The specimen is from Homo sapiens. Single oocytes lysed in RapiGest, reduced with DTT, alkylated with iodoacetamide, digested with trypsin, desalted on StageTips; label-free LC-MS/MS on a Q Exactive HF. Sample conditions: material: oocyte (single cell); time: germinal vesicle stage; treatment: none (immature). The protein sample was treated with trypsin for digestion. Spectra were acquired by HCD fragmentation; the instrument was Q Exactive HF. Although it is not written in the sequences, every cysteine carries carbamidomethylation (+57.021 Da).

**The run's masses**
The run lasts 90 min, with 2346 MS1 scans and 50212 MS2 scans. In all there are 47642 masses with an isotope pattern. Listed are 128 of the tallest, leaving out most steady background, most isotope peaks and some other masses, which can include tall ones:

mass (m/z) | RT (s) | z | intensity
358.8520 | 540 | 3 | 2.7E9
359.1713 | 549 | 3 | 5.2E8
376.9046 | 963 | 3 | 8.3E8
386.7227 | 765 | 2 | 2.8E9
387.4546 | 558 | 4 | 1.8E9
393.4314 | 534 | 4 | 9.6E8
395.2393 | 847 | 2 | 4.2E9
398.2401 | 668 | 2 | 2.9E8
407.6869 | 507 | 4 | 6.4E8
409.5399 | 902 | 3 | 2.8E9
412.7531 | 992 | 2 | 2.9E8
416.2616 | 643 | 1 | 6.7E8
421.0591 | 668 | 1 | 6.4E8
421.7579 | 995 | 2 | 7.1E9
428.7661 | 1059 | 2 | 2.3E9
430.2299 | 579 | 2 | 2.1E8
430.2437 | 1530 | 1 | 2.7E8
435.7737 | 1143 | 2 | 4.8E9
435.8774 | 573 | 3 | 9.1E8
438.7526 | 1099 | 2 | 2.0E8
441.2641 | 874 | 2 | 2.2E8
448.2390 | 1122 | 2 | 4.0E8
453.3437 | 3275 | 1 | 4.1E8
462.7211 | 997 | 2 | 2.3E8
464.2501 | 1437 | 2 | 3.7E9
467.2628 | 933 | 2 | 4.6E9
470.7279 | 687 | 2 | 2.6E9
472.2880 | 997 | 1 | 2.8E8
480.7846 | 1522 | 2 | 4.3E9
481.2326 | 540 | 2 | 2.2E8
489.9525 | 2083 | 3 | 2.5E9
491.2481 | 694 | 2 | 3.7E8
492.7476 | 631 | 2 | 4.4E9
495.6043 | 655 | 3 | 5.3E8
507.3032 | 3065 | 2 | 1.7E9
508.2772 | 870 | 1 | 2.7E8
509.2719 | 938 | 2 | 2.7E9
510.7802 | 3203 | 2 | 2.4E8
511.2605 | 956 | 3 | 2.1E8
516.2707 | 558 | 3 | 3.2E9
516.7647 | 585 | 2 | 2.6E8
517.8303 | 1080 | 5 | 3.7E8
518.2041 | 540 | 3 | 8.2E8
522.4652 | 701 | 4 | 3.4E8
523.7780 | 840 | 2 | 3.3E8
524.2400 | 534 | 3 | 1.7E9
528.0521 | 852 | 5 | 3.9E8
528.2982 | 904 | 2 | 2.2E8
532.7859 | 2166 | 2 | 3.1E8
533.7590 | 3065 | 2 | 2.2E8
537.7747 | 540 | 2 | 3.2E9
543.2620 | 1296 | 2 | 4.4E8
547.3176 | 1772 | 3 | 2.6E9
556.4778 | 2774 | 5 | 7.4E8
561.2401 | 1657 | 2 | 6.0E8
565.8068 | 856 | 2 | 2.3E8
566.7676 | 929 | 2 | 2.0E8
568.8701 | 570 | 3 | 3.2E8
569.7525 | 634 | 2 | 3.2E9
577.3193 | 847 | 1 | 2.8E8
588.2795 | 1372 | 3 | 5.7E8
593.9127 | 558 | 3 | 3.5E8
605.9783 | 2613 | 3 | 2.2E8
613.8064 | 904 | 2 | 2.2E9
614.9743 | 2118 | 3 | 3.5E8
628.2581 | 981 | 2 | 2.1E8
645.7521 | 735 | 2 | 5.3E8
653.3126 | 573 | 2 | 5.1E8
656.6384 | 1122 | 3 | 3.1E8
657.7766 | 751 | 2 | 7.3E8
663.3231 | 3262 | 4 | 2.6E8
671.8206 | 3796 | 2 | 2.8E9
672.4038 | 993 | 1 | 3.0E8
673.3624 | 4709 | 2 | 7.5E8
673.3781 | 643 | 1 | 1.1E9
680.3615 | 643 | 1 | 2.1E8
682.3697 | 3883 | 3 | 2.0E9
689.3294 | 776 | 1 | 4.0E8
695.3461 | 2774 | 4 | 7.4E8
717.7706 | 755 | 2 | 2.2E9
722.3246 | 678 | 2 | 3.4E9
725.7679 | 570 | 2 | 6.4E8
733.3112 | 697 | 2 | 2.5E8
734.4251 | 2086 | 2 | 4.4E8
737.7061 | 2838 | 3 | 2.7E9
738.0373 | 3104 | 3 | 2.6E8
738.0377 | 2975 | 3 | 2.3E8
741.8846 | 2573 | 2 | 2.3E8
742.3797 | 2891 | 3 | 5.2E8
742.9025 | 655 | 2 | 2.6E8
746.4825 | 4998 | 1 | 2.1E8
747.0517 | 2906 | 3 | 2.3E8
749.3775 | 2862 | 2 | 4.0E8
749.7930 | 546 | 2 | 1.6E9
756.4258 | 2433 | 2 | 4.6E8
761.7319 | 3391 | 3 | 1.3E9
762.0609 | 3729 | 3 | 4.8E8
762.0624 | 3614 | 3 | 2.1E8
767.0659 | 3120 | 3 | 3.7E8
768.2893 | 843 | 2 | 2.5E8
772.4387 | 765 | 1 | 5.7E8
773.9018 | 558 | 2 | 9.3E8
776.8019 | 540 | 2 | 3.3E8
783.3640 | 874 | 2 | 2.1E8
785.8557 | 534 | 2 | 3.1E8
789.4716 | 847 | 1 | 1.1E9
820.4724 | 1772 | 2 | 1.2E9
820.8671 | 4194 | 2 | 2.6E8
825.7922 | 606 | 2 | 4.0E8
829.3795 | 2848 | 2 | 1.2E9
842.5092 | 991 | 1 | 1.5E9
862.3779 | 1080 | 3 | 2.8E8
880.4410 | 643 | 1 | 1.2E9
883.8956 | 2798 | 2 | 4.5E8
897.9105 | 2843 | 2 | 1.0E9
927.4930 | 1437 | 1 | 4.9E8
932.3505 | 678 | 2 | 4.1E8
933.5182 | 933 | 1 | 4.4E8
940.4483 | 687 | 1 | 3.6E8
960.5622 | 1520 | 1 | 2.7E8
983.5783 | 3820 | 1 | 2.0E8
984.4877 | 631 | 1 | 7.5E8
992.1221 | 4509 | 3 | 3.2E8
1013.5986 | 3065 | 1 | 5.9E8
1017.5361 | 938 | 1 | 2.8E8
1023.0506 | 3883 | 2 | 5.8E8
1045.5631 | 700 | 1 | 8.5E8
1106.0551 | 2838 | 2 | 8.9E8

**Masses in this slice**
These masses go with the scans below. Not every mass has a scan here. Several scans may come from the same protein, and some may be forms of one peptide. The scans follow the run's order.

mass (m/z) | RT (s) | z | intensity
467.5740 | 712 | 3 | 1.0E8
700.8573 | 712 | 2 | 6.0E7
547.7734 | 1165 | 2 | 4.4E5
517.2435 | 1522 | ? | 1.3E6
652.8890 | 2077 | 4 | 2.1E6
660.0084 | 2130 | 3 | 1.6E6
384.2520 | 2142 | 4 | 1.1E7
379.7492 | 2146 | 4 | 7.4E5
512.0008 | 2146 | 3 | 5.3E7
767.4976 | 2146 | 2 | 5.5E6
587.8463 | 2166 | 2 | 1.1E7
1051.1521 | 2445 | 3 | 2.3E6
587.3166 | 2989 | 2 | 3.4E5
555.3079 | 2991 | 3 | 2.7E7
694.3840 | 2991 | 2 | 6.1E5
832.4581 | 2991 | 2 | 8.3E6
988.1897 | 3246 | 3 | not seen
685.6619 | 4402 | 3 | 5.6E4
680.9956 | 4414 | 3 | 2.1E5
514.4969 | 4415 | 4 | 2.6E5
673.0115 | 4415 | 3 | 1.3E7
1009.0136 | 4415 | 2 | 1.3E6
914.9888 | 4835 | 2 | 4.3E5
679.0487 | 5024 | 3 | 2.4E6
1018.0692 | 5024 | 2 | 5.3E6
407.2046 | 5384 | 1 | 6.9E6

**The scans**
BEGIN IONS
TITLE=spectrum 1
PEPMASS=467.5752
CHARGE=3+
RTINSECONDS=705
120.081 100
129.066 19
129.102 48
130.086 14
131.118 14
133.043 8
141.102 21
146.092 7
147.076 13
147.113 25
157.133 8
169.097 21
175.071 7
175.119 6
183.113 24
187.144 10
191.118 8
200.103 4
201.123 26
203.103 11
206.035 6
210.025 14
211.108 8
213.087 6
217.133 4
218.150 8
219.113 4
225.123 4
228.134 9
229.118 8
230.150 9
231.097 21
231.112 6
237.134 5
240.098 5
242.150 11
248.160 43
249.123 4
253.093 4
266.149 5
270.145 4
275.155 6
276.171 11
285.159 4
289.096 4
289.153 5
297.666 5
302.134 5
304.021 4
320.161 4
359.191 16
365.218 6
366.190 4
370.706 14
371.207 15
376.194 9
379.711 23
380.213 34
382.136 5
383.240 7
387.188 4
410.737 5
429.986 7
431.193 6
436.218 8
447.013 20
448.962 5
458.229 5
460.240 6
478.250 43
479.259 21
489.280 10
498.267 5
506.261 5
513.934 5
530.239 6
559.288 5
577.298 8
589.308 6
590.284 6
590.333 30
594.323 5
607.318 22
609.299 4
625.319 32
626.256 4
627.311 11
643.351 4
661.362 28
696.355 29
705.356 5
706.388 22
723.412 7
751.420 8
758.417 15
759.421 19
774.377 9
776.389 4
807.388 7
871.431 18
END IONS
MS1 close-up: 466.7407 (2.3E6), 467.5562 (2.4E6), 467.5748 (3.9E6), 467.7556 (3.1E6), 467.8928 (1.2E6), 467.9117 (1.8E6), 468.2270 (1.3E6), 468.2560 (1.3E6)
Fragment assignments:
120.081  Imm-F
129.102  y1-H2O
478.250  y4
248.160  y2
625.319  y5
696.355  y6
147.113  y1
359.191  y3-H2O
130.086  y1-NH3
276.171  b2
230.150  y2-H2O
577.298  b5
807.388  y7-NH3
460.240  y4-H2O
231.112  y4-NH3²⁺
302.134  int. TEA
506.261  b4
289.153  b5²⁺
559.288  b5-H2O
705.356  b6
776.389  b7
320.161  int. AFT
First choice: FKTEAQAFTETK
Estimated confidence: 99%

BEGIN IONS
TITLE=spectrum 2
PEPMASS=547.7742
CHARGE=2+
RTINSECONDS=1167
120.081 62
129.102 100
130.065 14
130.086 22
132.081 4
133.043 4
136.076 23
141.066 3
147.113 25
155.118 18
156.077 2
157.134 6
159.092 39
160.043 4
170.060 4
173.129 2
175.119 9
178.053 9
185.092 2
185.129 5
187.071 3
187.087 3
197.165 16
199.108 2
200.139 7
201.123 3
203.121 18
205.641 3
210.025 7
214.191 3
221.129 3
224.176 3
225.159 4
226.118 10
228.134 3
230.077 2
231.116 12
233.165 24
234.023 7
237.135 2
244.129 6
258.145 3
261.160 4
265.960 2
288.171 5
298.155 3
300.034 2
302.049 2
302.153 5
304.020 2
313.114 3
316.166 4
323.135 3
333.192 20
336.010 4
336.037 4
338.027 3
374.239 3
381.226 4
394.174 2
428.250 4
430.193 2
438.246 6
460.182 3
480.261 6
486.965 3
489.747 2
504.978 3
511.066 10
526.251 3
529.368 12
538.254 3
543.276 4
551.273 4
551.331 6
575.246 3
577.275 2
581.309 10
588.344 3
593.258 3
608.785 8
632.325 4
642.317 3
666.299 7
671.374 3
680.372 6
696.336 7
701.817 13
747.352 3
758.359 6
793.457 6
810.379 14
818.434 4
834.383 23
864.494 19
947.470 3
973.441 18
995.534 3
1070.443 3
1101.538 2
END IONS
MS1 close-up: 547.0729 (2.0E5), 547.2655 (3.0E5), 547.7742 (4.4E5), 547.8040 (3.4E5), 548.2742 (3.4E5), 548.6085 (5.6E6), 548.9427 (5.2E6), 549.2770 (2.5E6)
Fragment assignments:
129.102  y1-H2O
120.081  Imm-F
147.113  y1
233.165  a2
834.383  y7
130.086  y1-NH3
261.160  b2
632.325  y5
747.352  y6
947.470  y8
374.239  y3
First choice: FLSDEENLK
Estimated confidence: 99%
Probably co-isolated: KIADDKYNDTFWK, charge 3, m/z 548.61; its peaks: y2 333.192, b4 428.250, y3 480.261, b5 543.276, y4 581.309, b6 671.374, y5 696.336, y6 810.379, y7 973.441, y8 1101.538

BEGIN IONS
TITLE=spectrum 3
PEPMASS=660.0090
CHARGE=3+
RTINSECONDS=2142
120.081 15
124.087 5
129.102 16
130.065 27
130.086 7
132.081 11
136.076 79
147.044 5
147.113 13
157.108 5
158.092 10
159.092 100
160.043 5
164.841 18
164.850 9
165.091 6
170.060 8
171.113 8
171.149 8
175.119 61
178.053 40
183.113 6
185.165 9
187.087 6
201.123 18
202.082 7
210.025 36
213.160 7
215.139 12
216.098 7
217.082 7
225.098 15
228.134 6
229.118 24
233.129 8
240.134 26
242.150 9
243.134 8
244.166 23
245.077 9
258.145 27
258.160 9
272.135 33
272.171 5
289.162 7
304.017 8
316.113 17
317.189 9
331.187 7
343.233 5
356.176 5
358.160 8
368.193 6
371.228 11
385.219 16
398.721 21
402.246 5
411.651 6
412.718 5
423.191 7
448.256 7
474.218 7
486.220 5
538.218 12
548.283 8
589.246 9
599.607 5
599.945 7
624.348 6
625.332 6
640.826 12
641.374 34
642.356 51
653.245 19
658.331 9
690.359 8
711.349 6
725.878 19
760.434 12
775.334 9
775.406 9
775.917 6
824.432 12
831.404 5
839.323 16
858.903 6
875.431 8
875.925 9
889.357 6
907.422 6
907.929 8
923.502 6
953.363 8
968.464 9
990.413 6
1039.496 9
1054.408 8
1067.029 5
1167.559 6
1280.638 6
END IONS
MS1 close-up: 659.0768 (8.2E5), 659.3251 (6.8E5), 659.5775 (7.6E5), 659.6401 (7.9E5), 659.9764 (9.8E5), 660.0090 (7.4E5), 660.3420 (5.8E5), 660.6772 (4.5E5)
Fragment assignments:
229.118  b2
244.166  y2
725.878  y13²⁺
201.123  a2
129.102  y1-H2O
147.113  y1
640.826  y11²⁺
775.406  y14²⁺
968.464  y8
1039.496  y9
690.359  y12²⁺
358.160  b3
130.086  y1-NH3
1280.638  y11
1167.559  y10
831.404  y7
First choice: IDEAVAVLQAHQAMEQPK
Estimated confidence: 90%

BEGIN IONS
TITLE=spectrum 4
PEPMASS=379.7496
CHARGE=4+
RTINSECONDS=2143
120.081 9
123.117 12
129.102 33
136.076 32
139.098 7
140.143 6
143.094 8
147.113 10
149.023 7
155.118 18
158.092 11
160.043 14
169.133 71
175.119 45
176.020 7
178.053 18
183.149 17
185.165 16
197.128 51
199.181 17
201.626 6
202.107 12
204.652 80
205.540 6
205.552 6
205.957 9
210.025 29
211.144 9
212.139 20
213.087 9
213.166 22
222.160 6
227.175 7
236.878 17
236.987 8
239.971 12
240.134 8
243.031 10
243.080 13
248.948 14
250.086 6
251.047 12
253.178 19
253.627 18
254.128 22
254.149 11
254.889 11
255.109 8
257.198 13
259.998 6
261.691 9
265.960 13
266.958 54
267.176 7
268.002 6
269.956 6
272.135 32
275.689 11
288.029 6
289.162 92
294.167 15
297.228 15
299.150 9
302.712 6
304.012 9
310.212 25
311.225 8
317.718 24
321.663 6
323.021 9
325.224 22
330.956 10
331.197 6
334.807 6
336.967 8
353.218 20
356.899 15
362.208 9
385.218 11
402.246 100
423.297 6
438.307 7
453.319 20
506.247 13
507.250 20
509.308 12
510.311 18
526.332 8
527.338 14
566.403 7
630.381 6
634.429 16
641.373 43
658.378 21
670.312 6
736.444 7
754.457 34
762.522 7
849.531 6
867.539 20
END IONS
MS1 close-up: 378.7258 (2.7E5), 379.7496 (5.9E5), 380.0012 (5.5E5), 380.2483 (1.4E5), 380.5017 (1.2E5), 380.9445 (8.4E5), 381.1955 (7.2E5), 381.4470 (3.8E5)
Fragment assignments:
402.246  y3
289.162  y2
175.119  y1
641.373  y6
754.457  y7
129.102  b2²⁺
272.135  y2-NH3
310.212  int. PVL
325.224  b6²⁺
867.539  y8
353.218  int. LLGS[-18.0106]
453.319  b4
257.198  b2
385.218  y3-NH3
275.689  b5²⁺
158.092  y1-NH3
240.134  int. LGS[-18.0106]
762.522  b7
267.176  b5-NH3²⁺
736.444  y7-H2O
438.307  b8²⁺
423.297  int. PVLL
201.626  y3²⁺
849.531  y8-H2O
First choice: KKPVPVLLGS[-18.0106]LLNR
Estimated confidence: 85%
Other candidates: other, 15%

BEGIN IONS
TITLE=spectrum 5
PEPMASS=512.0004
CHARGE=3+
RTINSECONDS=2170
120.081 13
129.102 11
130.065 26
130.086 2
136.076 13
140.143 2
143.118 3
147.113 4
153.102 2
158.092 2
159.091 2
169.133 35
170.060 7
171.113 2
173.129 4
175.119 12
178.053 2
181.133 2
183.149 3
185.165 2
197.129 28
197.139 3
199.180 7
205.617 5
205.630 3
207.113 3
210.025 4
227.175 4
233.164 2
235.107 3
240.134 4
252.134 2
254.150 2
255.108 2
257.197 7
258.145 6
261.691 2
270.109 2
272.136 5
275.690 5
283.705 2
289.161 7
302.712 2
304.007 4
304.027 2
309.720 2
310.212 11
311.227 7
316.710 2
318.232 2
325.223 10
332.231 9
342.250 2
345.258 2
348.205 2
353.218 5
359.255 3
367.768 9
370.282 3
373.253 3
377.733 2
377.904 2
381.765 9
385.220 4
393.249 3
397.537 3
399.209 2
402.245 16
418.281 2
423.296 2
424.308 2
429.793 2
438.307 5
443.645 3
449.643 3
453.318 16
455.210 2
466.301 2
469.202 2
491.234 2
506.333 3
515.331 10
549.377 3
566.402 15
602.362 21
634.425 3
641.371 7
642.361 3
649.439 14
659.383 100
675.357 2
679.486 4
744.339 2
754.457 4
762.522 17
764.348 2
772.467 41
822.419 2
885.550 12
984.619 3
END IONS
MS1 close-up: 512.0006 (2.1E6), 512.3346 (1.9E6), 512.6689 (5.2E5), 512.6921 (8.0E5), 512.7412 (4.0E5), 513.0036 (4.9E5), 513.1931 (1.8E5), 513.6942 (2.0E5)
Against scan 4, this peptide measures about 18.01 Da heavier. Recurring here: that scan's b4, b5²⁺, b6²⁺, b7, b8²⁺, y1, y2 and y3. Shifted by that mass: scan 4's y6 to 659.383, y7 to 772.467, y8 to 885.550.
Fragment assignments:
659.383  y6
772.467  y7
169.133  int. PV-CO
197.129  int. PV
602.362  y5
762.522  b7
453.318  b4
402.245  y3
649.439  b6
885.550  y8
175.119  y1
310.212  int. PVL
129.102  b2²⁺
325.223  b6²⁺
515.331  y4
381.765  b7²⁺
199.180  int. LL-CO
257.197  b2
641.371  y6-H2O
289.161  y2
258.145  int. LGS
275.690  b5²⁺
272.136  y2-NH3
438.307  b8²⁺
240.134  int. LGS-H2O
227.175  int. LL
754.457  y7-H2O
385.220  y3-NH3
393.249  int. PVPV
642.361  y6-NH3
506.333  int. PVPVL
373.253  b7-NH3²⁺
984.619  y9
143.118  int. LG-CO
377.733  y7-H2O²⁺
171.113  int. LG
316.710  b6-NH3²⁺
429.793  b8-NH3²⁺
158.092  y1-NH3
423.296  int. PVLL
First choice: KKPVPVLLGSLLNR
Estimated confidence: 99%

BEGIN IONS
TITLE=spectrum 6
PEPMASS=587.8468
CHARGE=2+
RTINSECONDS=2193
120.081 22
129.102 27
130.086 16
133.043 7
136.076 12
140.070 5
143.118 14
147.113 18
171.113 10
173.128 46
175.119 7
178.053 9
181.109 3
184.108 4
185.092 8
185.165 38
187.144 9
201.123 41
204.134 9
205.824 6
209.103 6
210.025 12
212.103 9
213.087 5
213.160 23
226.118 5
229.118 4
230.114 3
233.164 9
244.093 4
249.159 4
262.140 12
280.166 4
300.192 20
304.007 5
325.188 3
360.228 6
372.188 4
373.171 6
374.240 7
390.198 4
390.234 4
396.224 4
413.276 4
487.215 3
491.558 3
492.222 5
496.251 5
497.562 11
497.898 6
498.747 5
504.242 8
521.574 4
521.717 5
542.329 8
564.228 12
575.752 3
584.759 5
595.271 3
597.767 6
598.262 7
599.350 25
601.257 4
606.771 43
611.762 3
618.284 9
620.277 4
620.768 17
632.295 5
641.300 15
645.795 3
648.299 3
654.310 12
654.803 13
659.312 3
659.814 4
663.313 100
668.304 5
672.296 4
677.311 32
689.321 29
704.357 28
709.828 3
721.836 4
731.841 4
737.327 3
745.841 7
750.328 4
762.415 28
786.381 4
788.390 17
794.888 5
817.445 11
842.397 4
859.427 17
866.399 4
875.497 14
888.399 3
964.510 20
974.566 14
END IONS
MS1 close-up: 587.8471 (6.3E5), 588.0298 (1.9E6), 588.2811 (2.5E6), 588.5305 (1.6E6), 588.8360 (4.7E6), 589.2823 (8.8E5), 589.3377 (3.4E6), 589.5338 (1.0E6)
Fragment assignments:
173.128  a2
201.123  b2
762.415  y8
129.102  y1-H2O
599.350  y7
300.192  b3
147.113  y1
130.086  y1-NH3
974.566  y10
875.497  y9
136.076  Imm-Y
204.134  y2
542.329  y6
374.240  y4
226.118  int. GPA
396.224  int. PAGLG
413.276  b4
First choice: TVVLYGPAGLGK
Estimated confidence: 99%

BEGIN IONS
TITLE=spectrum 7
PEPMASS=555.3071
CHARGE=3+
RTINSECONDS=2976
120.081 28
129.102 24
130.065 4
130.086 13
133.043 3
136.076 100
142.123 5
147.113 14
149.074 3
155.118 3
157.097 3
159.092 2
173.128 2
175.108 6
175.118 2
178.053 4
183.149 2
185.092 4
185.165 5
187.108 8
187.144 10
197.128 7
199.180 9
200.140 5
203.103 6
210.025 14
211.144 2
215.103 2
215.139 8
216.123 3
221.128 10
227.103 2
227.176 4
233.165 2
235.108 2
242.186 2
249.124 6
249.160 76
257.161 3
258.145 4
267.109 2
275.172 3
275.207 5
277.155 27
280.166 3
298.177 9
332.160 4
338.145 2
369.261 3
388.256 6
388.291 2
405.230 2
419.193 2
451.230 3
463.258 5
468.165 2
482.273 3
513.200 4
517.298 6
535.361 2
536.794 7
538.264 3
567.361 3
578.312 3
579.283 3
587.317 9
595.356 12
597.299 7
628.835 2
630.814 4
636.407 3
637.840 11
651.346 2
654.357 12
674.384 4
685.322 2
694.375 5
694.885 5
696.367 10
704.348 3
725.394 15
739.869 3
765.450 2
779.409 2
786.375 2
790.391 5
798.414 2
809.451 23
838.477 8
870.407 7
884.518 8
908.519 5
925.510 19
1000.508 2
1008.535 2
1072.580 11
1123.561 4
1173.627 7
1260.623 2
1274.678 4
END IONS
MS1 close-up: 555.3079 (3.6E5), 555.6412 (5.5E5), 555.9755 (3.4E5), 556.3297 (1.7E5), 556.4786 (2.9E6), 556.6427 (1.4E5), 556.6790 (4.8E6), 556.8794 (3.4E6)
Fragment assignments:
136.076  Imm-Y
249.160  a2
120.081  Imm-F
277.155  b2
129.102  y1-H2O
925.510  y8
725.394  y6
147.113  y1
130.086  y1-NH3
654.357  y5
637.840  y11²⁺
1072.580  y9
187.144  int. IT-CO
221.128  int. TF-CO
587.317  y10²⁺
199.180  int. LI-CO
838.477  y7
215.139  int. IT
197.128  int. IT-H2O
536.794  y9²⁺
1173.627  y10
203.103  int. TT
517.298  y4
249.124  int. TF
175.108  int. TT-CO
388.256  y3
463.258  y8²⁺
185.092  int. TT-H2O
258.145  y2-NH3
1274.678  y11
227.176  int. LI
451.230  int. LAHE
257.161  y2-H2O
275.172  y2
578.312  y10-H2O²⁺
235.108  int. FS
338.145  int. AHE
267.109  int. HE
628.835  y11-H2O²⁺
First choice: YLITTFSLAHELQK
Estimated confidence: 99%

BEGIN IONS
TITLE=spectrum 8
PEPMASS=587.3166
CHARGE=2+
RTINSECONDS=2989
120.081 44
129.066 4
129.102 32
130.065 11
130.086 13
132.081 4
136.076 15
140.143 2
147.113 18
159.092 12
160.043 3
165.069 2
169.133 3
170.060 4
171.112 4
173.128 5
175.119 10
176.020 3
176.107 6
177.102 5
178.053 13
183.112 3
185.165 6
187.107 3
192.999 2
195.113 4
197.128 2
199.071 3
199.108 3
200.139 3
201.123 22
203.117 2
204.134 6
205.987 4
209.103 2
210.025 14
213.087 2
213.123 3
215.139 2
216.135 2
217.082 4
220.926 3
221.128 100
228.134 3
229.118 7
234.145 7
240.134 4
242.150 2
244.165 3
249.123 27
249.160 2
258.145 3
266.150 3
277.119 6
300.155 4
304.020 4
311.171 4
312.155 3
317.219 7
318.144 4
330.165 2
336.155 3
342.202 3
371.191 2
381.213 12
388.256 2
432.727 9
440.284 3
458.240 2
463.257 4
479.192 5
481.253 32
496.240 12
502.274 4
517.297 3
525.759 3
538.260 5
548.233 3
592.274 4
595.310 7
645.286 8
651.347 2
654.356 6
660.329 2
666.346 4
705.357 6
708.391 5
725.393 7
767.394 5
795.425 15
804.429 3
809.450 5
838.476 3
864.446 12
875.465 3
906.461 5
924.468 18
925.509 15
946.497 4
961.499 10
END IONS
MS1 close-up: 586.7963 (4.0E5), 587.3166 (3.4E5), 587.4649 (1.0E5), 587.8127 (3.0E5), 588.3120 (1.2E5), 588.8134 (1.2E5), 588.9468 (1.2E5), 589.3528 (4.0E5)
Compared with scan 7, the neutral mass is about 490.28 Da lighter. The peaks in common include that scan's y1, y3, y4, y5, y6, y7, y8 and y8²⁺.
Fragment assignments:
221.128  a2
120.081  Imm-F
129.102  y1-H2O
249.123  b2
147.113  y1
925.509  y8
130.086  y1-NH3
725.393  y6
654.356  y5
463.257  y8²⁺
318.144  b3-H2O
517.297  y4
258.145  y2-NH3
336.155  b3
838.476  y7
388.256  y3
371.191  int. ELQ
First choice: TFSLAHELQK
Estimated confidence: 99%

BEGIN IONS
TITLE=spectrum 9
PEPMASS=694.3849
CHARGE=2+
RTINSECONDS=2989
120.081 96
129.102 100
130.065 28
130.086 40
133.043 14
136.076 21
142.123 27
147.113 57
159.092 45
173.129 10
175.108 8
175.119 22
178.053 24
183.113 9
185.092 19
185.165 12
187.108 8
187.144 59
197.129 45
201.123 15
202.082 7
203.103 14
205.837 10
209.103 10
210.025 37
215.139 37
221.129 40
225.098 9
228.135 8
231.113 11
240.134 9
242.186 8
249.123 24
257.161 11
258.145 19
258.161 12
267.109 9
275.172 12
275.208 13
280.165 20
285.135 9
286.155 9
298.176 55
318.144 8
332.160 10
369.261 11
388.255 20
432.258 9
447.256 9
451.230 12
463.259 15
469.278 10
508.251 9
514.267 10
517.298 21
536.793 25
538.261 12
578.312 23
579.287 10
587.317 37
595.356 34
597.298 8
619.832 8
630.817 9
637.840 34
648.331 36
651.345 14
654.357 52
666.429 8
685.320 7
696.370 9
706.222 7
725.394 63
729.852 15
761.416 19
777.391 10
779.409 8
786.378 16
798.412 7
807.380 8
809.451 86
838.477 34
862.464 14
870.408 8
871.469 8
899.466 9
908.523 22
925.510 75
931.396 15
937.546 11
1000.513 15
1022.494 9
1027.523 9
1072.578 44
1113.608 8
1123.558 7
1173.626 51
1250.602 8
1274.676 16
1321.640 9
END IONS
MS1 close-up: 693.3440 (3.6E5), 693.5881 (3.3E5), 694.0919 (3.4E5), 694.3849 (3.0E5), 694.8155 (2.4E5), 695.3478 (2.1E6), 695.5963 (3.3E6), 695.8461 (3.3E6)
Relative to scan 8, this peptide measures about 214.14 Da heavier. Shared peaks include that scan's y1, y3, y4, y5, y6, y7 and y8. Moved by the same mass: that scan's b2 to 463.259 (b4 here).
Fragment assignments:
129.102  y1-H2O
120.081  Imm-F
925.510  y8
725.394  y6
187.144  a2
147.113  y1
298.176  b3-H2O
654.357  y5
1173.626  y10
197.129  b2-H2O
1072.578  y9
221.129  int. TF-CO
130.086  y1-NH3
215.139  b2
587.317  y10²⁺
838.477  y7
637.840  y11²⁺
536.793  y9²⁺
249.123  int. TF
578.312  y10-H2O²⁺
517.298  y4
388.255  y3
258.145  y2-NH3
185.092  int. TT-H2O
1274.676  y11
201.123  int. SL
1000.513  b9
463.259  b4
203.103  int. TT
451.230  int. LAHE
275.172  y2
231.113  int. TF-H2O
257.161  y2-H2O
173.129  int. SL-CO
209.103  int. AH
183.113  int. SL-H2O
508.251  int. HELQ
267.109  int. HE
175.108  int. TT-CO
871.469  b8
First choice: ITTFSLAHELQK
Estimated confidence: 99%

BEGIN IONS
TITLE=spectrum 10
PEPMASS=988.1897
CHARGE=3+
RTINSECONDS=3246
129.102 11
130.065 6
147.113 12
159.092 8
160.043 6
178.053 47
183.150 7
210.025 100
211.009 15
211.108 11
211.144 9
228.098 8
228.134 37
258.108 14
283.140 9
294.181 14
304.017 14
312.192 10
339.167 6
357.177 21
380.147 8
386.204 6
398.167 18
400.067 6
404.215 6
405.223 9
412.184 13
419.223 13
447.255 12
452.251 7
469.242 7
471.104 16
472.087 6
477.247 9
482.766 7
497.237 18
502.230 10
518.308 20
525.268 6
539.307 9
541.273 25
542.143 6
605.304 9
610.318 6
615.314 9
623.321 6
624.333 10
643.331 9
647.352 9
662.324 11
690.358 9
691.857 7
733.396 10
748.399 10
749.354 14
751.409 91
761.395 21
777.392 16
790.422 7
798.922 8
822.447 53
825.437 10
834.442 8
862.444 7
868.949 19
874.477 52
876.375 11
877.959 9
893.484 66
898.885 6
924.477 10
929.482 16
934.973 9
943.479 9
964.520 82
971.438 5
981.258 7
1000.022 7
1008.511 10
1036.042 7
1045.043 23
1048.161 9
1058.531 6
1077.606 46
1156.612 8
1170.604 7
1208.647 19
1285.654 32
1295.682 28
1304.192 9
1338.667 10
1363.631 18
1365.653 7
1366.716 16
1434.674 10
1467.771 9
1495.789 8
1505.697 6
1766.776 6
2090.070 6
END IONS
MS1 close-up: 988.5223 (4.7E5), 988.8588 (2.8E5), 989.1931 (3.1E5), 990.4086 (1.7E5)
Fragment assignments:
751.409  y6
964.520  y9
893.484  y8
822.447  y7
874.477  b8
1077.606  y10
228.134  b2
1285.654  b12
1295.682  y12
541.273  y4
1045.043  y20²⁺
357.177  b3
761.395  b7
518.308  int. PAVHI
1208.647  y11
868.949  b17-H2O²⁺
1366.716  y13
294.181  int. PLT-H2O
258.108  int. QE
412.184  int. PGQE
147.113  y1
129.102  y1-H2O
211.108  b2-NH3
624.333  b6
733.396  y6-H2O
825.437  b16-H2O²⁺
748.399  b14²⁺
312.192  int. PLT
605.304  int. PLHEQ
211.144  int. IP
1467.771  y14
405.223  int. PAVH
643.331  b12²⁺
943.479  b18²⁺
477.247  int. PLHE
877.959  b17²⁺
934.973  b18-NH3²⁺
283.140  int. PGQ
539.307  y10²⁺
1156.612  b11
1495.789  b14
834.442  b16²⁺
798.922  b15²⁺
1036.042  y20-H2O²⁺
482.766  y9²⁺
691.857  b13²⁺
183.150  int. IP-CO
1000.022  b19²⁺
404.215  y3
339.167  b3-H2O
386.204  y3-H2O
525.268  b5
First choice: VQEPAVHIPGQEPLTASMLAAAPLHEQK
Estimated confidence: 99%

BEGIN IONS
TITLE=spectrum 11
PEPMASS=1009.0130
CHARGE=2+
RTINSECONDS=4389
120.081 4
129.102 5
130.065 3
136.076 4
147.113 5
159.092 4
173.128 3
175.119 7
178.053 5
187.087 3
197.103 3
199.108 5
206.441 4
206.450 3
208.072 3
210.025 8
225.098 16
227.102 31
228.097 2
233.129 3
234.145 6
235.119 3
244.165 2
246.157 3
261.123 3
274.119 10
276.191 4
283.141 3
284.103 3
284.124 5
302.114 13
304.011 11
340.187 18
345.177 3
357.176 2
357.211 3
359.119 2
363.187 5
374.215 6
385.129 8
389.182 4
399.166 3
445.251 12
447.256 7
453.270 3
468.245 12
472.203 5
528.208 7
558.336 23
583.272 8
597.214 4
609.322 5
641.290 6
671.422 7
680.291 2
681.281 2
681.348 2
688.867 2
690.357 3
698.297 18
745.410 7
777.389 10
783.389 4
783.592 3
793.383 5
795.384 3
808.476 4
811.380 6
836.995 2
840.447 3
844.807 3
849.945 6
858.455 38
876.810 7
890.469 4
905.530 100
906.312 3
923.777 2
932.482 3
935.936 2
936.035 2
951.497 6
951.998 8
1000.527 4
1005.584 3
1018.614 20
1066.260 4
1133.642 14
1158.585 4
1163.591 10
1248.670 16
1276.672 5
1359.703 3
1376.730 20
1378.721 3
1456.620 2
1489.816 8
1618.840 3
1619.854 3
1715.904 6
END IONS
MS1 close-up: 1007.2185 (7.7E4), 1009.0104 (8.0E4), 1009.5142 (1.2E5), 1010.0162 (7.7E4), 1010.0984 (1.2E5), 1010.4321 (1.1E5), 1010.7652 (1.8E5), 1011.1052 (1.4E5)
Fragment assignments:
905.530  y8
858.455  y15²⁺
227.102  int. PE
558.336  y5
1376.730  y12
1018.614  y9
698.297  int. PELQDD
340.187  int. PEL
1248.670  y11
1133.642  y10
302.114  b2
468.245  int. PELQ
445.251  y4
274.119  a2
1489.816  y13
583.272  int. PELQD
951.998  y16²⁺ iso1
528.208  b4
175.119  y1
745.410  y13²⁺
671.422  y6
1715.904  y15
641.290  b5
374.215  y3
951.497  y16²⁺
849.945  y15-NH3²⁺
199.108  int. PE-CO
472.203  int. LQDD
159.092  Imm-W
808.476  y7
1619.854  y14 iso1
246.157  y2
1359.703  y12-NH3
399.166  b3
284.103  b2-H2O
235.119  int. PH
1618.840  y14
453.270  y8²⁺
359.119  int. QDD
688.867  y12²⁺
357.176  int. LQD
First choice: DWPELQDDIPHILAQAR
Estimated confidence: 99%

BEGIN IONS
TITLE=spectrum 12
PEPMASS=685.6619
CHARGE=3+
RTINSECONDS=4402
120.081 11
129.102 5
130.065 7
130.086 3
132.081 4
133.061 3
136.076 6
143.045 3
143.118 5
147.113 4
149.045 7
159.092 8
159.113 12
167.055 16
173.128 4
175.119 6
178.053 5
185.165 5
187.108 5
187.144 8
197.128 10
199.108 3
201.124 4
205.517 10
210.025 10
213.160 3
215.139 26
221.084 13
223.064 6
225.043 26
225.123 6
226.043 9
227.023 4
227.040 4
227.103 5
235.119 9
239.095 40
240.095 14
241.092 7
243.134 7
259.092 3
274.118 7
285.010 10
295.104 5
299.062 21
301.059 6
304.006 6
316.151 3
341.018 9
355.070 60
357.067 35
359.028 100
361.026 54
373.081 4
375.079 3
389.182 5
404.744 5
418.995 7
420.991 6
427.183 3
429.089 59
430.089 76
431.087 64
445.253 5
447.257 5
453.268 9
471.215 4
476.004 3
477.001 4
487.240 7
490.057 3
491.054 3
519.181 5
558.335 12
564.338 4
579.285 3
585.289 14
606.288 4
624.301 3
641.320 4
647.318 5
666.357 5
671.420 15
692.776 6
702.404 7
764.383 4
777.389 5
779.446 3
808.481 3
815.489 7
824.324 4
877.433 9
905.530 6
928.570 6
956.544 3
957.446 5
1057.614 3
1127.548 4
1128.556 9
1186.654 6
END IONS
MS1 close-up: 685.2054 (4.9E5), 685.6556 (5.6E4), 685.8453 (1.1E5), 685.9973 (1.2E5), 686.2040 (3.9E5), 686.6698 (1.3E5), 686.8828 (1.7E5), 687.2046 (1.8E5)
Fragment assignments:
671.420  y6
585.289  y15³⁺
558.335  y5
453.268  y8²⁺
877.433  y15²⁺
159.092  Imm-W
274.118  a2
905.530  y8
692.776  b11²⁺
175.119  y1
445.253  y4
647.318  y16³⁺
404.744  y7²⁺
764.383  y13²⁺
808.481  y7
First choice: DWPELQDDIPHILAQAR with a potassium ion in place of a proton (+37.956 Da) (unlocalised)
Estimated confidence: 40%
Other candidates: other, 60%

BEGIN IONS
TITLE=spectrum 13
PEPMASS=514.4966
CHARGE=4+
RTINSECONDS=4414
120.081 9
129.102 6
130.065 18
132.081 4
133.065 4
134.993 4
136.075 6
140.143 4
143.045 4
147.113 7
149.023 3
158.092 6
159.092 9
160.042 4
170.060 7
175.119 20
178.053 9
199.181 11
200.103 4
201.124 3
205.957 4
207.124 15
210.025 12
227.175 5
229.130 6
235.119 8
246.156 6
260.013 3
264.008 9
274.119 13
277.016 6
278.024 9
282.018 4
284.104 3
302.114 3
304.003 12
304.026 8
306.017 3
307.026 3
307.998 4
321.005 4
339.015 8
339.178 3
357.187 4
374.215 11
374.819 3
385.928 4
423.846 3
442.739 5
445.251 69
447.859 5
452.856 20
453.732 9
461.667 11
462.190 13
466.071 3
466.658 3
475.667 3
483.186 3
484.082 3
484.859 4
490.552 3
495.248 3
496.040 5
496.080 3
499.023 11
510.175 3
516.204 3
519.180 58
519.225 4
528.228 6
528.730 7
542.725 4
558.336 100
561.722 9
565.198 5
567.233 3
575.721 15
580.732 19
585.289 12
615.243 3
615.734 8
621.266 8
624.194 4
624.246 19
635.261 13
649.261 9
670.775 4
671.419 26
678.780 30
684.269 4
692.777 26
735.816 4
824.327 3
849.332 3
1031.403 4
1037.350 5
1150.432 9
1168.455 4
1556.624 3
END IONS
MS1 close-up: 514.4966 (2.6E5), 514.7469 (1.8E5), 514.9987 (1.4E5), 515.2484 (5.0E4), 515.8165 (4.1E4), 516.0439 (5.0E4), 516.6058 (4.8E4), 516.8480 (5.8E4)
Compared with scan 11, this peptide measures about 37.95 Da heavier. Shared peaks include scan 11's b2, y1, y2, y3, y4, y5 and y6.
Fragment assignments:
558.336  y5
445.251  y4
671.419  y6
692.777  b11²⁺
175.119  y1
274.119  a2
585.289  y15³⁺
374.215  y3
1150.432  b9
159.092  Imm-W
246.156  y2
229.130  y2-NH3
158.092  y1-NH3
1037.350  b8
357.187  y3-NH3
684.269  b11-NH3²⁺
302.114  b2
284.104  b2-H2O
First choice: DWPELQDDIPHILAQAR, carrying a calcium ion in place of two protons (+37.947 Da) at an undetermined site
Estimated confidence: 90%

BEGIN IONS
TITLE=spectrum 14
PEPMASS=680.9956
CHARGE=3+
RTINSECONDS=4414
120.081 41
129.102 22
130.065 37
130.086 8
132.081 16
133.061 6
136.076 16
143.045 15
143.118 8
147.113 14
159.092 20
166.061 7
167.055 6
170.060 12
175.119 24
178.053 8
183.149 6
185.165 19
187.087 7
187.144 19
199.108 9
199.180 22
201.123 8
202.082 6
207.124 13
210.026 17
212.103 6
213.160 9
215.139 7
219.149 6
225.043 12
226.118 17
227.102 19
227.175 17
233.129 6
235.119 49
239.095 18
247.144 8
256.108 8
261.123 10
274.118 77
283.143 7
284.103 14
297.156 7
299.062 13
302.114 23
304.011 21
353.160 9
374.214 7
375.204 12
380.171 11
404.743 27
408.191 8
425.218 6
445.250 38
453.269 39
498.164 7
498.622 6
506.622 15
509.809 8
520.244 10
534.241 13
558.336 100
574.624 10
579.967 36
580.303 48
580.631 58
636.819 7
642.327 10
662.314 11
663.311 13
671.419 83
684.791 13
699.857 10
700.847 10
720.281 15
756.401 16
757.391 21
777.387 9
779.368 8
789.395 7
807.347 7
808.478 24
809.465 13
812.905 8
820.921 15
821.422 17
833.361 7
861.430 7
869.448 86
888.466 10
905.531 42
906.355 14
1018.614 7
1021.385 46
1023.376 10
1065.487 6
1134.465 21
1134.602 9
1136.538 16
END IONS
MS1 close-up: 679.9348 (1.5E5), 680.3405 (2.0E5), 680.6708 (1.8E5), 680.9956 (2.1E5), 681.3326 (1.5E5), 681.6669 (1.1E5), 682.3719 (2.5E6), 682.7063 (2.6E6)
Against scan 11, this peptide measures about 23.95 Da heavier. Shared peaks include scan 11's y3, y4, y5, y6, y7, y8, y8²⁺ and y9. Shifted by that mass, divided by the ion's charge: that scan's y12²⁺ to 700.847, y13²⁺ to 757.391.
Fragment assignments:
558.336  y5
671.419  y6
274.118  a2
580.631  y15³⁺
905.531  y8
453.269  y8²⁺
445.250  y4
404.743  y7²⁺
808.478  y7
175.119  y1
302.114  b2
757.391  y13²⁺
159.092  Imm-W
284.103  b2-H2O
700.847  y12²⁺
509.809  y9²⁺
812.905  y14-H2O²⁺
1018.614  y9
861.430  y15-H2O²⁺
374.214  y3
636.819  y11²⁺
First choice: DWPELQDDIPHILAQAR, carrying an aluminium ion in place of three protons (+23.958 Da) at an undetermined site
Estimated confidence: 90%

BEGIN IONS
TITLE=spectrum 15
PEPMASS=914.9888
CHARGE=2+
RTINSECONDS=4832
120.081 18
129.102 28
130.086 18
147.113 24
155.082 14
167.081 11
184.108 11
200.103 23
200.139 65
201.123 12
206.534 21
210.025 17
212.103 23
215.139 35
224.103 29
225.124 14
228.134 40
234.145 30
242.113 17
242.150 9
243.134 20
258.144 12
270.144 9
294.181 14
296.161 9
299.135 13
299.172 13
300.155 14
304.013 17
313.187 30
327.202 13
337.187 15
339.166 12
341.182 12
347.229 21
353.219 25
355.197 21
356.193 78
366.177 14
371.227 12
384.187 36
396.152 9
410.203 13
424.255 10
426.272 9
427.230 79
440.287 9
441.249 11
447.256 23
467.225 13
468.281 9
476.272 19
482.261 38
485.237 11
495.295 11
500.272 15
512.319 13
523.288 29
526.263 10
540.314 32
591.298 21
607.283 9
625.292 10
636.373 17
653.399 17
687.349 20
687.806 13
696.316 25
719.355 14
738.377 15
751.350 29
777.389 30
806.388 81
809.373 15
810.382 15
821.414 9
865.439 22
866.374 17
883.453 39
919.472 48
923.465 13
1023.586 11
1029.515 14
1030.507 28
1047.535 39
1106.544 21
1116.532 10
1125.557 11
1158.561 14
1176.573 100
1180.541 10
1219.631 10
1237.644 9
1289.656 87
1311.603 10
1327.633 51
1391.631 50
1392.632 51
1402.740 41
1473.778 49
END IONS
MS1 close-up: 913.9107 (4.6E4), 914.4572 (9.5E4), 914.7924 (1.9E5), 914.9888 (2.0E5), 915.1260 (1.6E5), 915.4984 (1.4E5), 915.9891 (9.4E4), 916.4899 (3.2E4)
Fragment assignments:
1176.573  y10
1289.656  y11
806.388  y7
427.230  b4
356.193  b3
200.139  a2
1473.778  y13
919.472  y8
1402.740  y12
228.134  b2
1047.535  y9
215.139  int. LE-CO
540.314  b5
313.187  int. LQA
234.145  y2
523.288  b5-NH3
129.102  y1-H2O
1030.507  y9-NH3
147.113  y1
200.103  int. QA
591.298  y5
347.229  y3
243.134  int. LE
476.272  y4
130.086  y1-NH3
636.373  b6-NH3
653.399  b6
719.355  y6
1158.561  y10-H2O
225.124  int. LE-H2O
1029.515  y9-H2O
512.319  a5
410.203  b4-NH3
201.123  int. LS
339.166  b3-NH3
1023.586  b9
426.272  int. LQAL
242.150  int. LQ
First choice: NLQALLEQLSQDELSK
Estimated confidence: 99%

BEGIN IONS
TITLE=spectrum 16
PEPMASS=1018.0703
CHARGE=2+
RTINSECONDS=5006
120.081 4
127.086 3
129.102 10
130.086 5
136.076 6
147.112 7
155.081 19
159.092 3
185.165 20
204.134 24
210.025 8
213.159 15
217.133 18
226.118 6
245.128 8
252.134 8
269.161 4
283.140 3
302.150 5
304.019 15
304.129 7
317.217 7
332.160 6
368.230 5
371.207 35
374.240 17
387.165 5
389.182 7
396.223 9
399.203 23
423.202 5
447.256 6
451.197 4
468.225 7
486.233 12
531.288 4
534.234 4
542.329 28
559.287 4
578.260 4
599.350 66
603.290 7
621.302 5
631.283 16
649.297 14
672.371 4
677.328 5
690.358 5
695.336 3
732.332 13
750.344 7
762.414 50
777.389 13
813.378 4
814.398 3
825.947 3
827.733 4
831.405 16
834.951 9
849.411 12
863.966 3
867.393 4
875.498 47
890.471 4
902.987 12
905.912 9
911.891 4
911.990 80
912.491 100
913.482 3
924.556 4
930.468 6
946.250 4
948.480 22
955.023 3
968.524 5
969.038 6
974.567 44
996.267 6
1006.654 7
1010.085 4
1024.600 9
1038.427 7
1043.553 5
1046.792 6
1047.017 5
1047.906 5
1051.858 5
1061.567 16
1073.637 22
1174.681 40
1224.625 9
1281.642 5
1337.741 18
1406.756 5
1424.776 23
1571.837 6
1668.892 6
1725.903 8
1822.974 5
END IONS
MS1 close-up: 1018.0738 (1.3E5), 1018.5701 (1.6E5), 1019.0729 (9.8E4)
Compared with scan 6, the neutral mass is about 860.45 Da heavier. Recurring here: that scan's y1, y2, y4, y6, y7, y8, y9 and y10. Moved by the same mass: scan 6's b2 to 1061.567 (b10 here).
Fragment assignments:
912.491  y18²⁺ iso1
911.990  y18²⁺
599.350  y7
762.414  y8
875.498  y9
974.567  y10
1174.681  y12
542.329  y6
204.134  y2
399.203  int. PGPF
1424.776  y14
1073.637  y11
185.165  a2
155.081  int. PG
217.133  int. PF-CO
1337.741  y13
374.240  y4
1061.567  b10
213.159  b2
649.297  int. PGPFSY
486.233  int. PGPFS
902.987  y18-H2O²⁺
129.102  y1-H2O
834.951  y16²⁺
396.223  int. PAGLG
252.134  int. PGP
1725.903  y17
245.128  int. PF
389.182  int. GPFS
317.217  y3
147.112  y1
1668.892  y16
136.076  Imm-Y
1571.837  y15
226.118  int. GPA
332.160  int. PFS
130.086  y1-NH3
302.150  int. GPF
968.524  y19²⁺
1043.553  b10-H2O
1406.756  y14-H2O
1822.974  y18
120.081  Imm-F
825.947  y16-H2O²⁺
127.086  int. PG-CO
695.336  int. PFSYTV
283.140  int. GPAG
First choice: VLPGPFSYTVVLYGPAGLGK
Estimated confidence: 99%

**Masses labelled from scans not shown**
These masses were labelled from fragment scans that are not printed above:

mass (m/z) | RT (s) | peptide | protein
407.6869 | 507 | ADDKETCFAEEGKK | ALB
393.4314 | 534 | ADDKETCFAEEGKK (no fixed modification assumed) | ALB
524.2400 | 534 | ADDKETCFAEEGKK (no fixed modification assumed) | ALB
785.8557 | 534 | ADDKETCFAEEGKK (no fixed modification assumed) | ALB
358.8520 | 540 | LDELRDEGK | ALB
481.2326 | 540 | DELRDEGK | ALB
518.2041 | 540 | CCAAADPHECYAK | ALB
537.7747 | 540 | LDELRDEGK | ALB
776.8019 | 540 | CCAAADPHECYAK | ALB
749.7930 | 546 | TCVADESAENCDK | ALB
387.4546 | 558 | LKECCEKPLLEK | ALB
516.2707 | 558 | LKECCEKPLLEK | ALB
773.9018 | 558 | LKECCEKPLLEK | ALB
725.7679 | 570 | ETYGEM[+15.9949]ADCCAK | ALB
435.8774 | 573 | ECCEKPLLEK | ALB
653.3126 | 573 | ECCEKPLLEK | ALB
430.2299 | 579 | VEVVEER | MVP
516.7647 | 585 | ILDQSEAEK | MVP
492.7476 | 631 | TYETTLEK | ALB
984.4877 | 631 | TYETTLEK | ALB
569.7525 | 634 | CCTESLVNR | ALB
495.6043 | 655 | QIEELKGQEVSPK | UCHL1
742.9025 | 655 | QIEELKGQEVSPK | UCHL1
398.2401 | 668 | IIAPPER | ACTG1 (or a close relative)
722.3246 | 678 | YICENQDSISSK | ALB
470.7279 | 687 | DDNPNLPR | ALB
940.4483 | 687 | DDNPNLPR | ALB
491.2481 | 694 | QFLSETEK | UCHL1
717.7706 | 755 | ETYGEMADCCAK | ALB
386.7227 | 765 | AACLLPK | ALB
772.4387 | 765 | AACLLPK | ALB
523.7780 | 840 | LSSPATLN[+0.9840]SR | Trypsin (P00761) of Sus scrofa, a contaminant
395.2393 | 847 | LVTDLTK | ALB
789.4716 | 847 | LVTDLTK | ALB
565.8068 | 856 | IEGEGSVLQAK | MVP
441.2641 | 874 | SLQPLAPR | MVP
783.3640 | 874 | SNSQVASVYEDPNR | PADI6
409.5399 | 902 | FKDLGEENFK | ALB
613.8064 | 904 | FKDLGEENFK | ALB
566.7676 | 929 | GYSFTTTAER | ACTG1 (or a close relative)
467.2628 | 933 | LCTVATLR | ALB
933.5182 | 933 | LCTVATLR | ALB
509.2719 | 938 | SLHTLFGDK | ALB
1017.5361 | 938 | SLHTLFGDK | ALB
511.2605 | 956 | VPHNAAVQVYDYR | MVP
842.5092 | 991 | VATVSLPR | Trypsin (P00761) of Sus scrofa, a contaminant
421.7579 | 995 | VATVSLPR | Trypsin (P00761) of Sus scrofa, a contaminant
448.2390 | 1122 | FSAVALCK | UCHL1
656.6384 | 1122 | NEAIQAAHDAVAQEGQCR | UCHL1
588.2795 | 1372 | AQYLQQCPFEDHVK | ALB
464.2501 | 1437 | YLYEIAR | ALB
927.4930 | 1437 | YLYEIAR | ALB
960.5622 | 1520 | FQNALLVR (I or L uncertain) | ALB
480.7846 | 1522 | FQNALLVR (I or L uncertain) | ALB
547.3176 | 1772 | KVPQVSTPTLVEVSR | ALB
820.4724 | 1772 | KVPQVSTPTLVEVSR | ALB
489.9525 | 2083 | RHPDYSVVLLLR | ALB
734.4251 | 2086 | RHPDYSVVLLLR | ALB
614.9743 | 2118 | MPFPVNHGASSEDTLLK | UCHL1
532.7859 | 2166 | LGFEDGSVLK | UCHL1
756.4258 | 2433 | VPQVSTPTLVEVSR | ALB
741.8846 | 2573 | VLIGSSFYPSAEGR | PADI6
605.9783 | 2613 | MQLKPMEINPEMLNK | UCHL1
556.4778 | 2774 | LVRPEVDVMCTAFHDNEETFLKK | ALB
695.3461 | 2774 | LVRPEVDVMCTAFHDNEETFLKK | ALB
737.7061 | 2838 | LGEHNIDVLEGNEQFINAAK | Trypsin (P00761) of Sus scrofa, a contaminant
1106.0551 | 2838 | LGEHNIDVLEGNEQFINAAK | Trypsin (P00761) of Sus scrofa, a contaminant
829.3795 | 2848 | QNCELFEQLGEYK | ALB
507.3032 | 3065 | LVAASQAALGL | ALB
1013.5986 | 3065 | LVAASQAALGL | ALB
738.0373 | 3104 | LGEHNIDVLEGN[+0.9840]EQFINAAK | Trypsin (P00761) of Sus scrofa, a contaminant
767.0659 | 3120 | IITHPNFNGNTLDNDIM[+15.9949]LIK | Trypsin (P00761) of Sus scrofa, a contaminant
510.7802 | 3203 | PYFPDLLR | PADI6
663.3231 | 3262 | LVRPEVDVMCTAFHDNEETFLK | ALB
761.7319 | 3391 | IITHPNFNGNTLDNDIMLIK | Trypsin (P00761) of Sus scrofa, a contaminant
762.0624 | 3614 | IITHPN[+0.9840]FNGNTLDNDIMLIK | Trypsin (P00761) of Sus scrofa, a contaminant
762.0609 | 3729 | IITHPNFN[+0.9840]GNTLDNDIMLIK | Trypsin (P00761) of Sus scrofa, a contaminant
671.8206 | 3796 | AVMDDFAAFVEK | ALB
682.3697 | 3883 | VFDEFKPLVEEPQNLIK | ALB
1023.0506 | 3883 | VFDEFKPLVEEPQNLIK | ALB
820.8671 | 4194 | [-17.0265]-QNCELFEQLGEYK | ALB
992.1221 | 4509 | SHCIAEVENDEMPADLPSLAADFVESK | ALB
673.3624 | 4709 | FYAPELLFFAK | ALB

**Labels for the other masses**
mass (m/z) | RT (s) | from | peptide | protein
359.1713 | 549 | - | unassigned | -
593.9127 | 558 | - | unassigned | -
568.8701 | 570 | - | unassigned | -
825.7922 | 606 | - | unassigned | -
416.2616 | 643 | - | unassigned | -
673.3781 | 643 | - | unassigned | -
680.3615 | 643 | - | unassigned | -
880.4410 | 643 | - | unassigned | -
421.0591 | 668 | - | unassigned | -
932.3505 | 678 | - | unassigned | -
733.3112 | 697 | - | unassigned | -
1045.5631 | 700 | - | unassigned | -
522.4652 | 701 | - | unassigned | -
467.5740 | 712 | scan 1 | FKTEAQAFTETK | NLRP2
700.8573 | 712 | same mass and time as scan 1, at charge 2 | FKTEAQAFTETK | NLRP2
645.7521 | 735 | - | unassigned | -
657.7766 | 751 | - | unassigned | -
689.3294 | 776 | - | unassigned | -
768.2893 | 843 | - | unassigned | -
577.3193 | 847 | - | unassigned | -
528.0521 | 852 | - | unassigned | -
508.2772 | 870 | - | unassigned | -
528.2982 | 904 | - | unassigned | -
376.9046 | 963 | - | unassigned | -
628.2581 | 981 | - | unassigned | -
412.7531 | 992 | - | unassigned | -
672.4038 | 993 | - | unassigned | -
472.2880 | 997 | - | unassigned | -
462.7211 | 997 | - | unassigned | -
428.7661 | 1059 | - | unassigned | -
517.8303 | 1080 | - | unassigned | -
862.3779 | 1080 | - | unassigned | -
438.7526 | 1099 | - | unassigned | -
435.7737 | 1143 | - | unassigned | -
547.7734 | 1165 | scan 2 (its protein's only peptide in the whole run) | FLSDEENLK | PTS (rests on one peptide)
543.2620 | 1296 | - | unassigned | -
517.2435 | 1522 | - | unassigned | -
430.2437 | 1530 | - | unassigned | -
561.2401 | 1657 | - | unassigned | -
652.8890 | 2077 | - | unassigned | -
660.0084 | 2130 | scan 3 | IDEAVAVLQAHQAMEQPK | PABPC1L
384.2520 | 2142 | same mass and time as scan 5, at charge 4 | KKPVPVLLGSLLNR | NLRP2
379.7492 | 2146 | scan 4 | KKPVPVLLGS[-18.0106]LLNR | NLRP2
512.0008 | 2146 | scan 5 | KKPVPVLLGSLLNR | NLRP2
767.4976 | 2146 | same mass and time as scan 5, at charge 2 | KKPVPVLLGSLLNR | NLRP2
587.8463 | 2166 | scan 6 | TVVLYGPAGLGK | NLRP2
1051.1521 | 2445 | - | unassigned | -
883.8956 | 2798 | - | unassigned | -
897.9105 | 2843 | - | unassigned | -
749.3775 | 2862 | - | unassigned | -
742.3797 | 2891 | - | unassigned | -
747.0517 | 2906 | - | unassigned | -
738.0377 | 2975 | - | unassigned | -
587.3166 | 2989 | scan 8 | TFSLAHELQK | NLRP2
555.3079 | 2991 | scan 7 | YLITTFSLAHELQK | NLRP2
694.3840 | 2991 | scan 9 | ITTFSLAHELQK | NLRP2
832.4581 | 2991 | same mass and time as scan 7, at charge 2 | YLITTFSLAHELQK | NLRP2
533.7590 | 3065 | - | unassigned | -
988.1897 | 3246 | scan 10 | VQEPAVHIPGQEPLTASMLAAAPLHEQK | PABPC1L
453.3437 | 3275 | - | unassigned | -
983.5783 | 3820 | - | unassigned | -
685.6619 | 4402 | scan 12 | DWPELQDDIPHILAQAR, carrying a potassium ion in place of a proton (+37.956 Da) at an undetermined site (only a guess) | NLRP2, if the peptide is right
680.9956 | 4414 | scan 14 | DWPELQDDIPHILAQAR plus an aluminium ion in place of three protons (+23.958 Da), site not determined | NLRP2
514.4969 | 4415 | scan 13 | DWPELQDDIPHILAQAR, carrying a calcium ion in place of two protons (+37.947 Da) at an undetermined site | NLRP2
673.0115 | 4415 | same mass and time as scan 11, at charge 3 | DWPELQDDIPHILAQAR | NLRP2
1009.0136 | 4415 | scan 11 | DWPELQDDIPHILAQAR | NLRP2
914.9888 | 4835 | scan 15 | NLQALLEQLSQDELSK | NLRP2 (or a close relative)
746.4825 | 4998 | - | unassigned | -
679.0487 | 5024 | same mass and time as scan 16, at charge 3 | VLPGPFSYTVVLYGPAGLGK | NLRP2
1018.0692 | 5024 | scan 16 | VLPGPFSYTVVLYGPAGLGK | NLRP2
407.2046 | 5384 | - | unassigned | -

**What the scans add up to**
- Scans 1, 4, 5, 6, 7, 8, 9, 11, 13, 14, 15 and 16: 9 peptides of NACHT, LRR and PYD domains-containing protein 2 (NLRP2, Q9NX02). These scans cover residues 10-25, 28-41, 127-138, 200-219, 265-281 and 311-324 of its 1062 residues. 1 of the peptides could also come from a close relative. Scan 12 may belong here too.
- Scans 3 and 10: 2 peptides of Polyadenylate-binding protein 1-like (PABPC1L, Q4VXU2). These scans cover residues 523-550 and 598-615 of its 619 residues.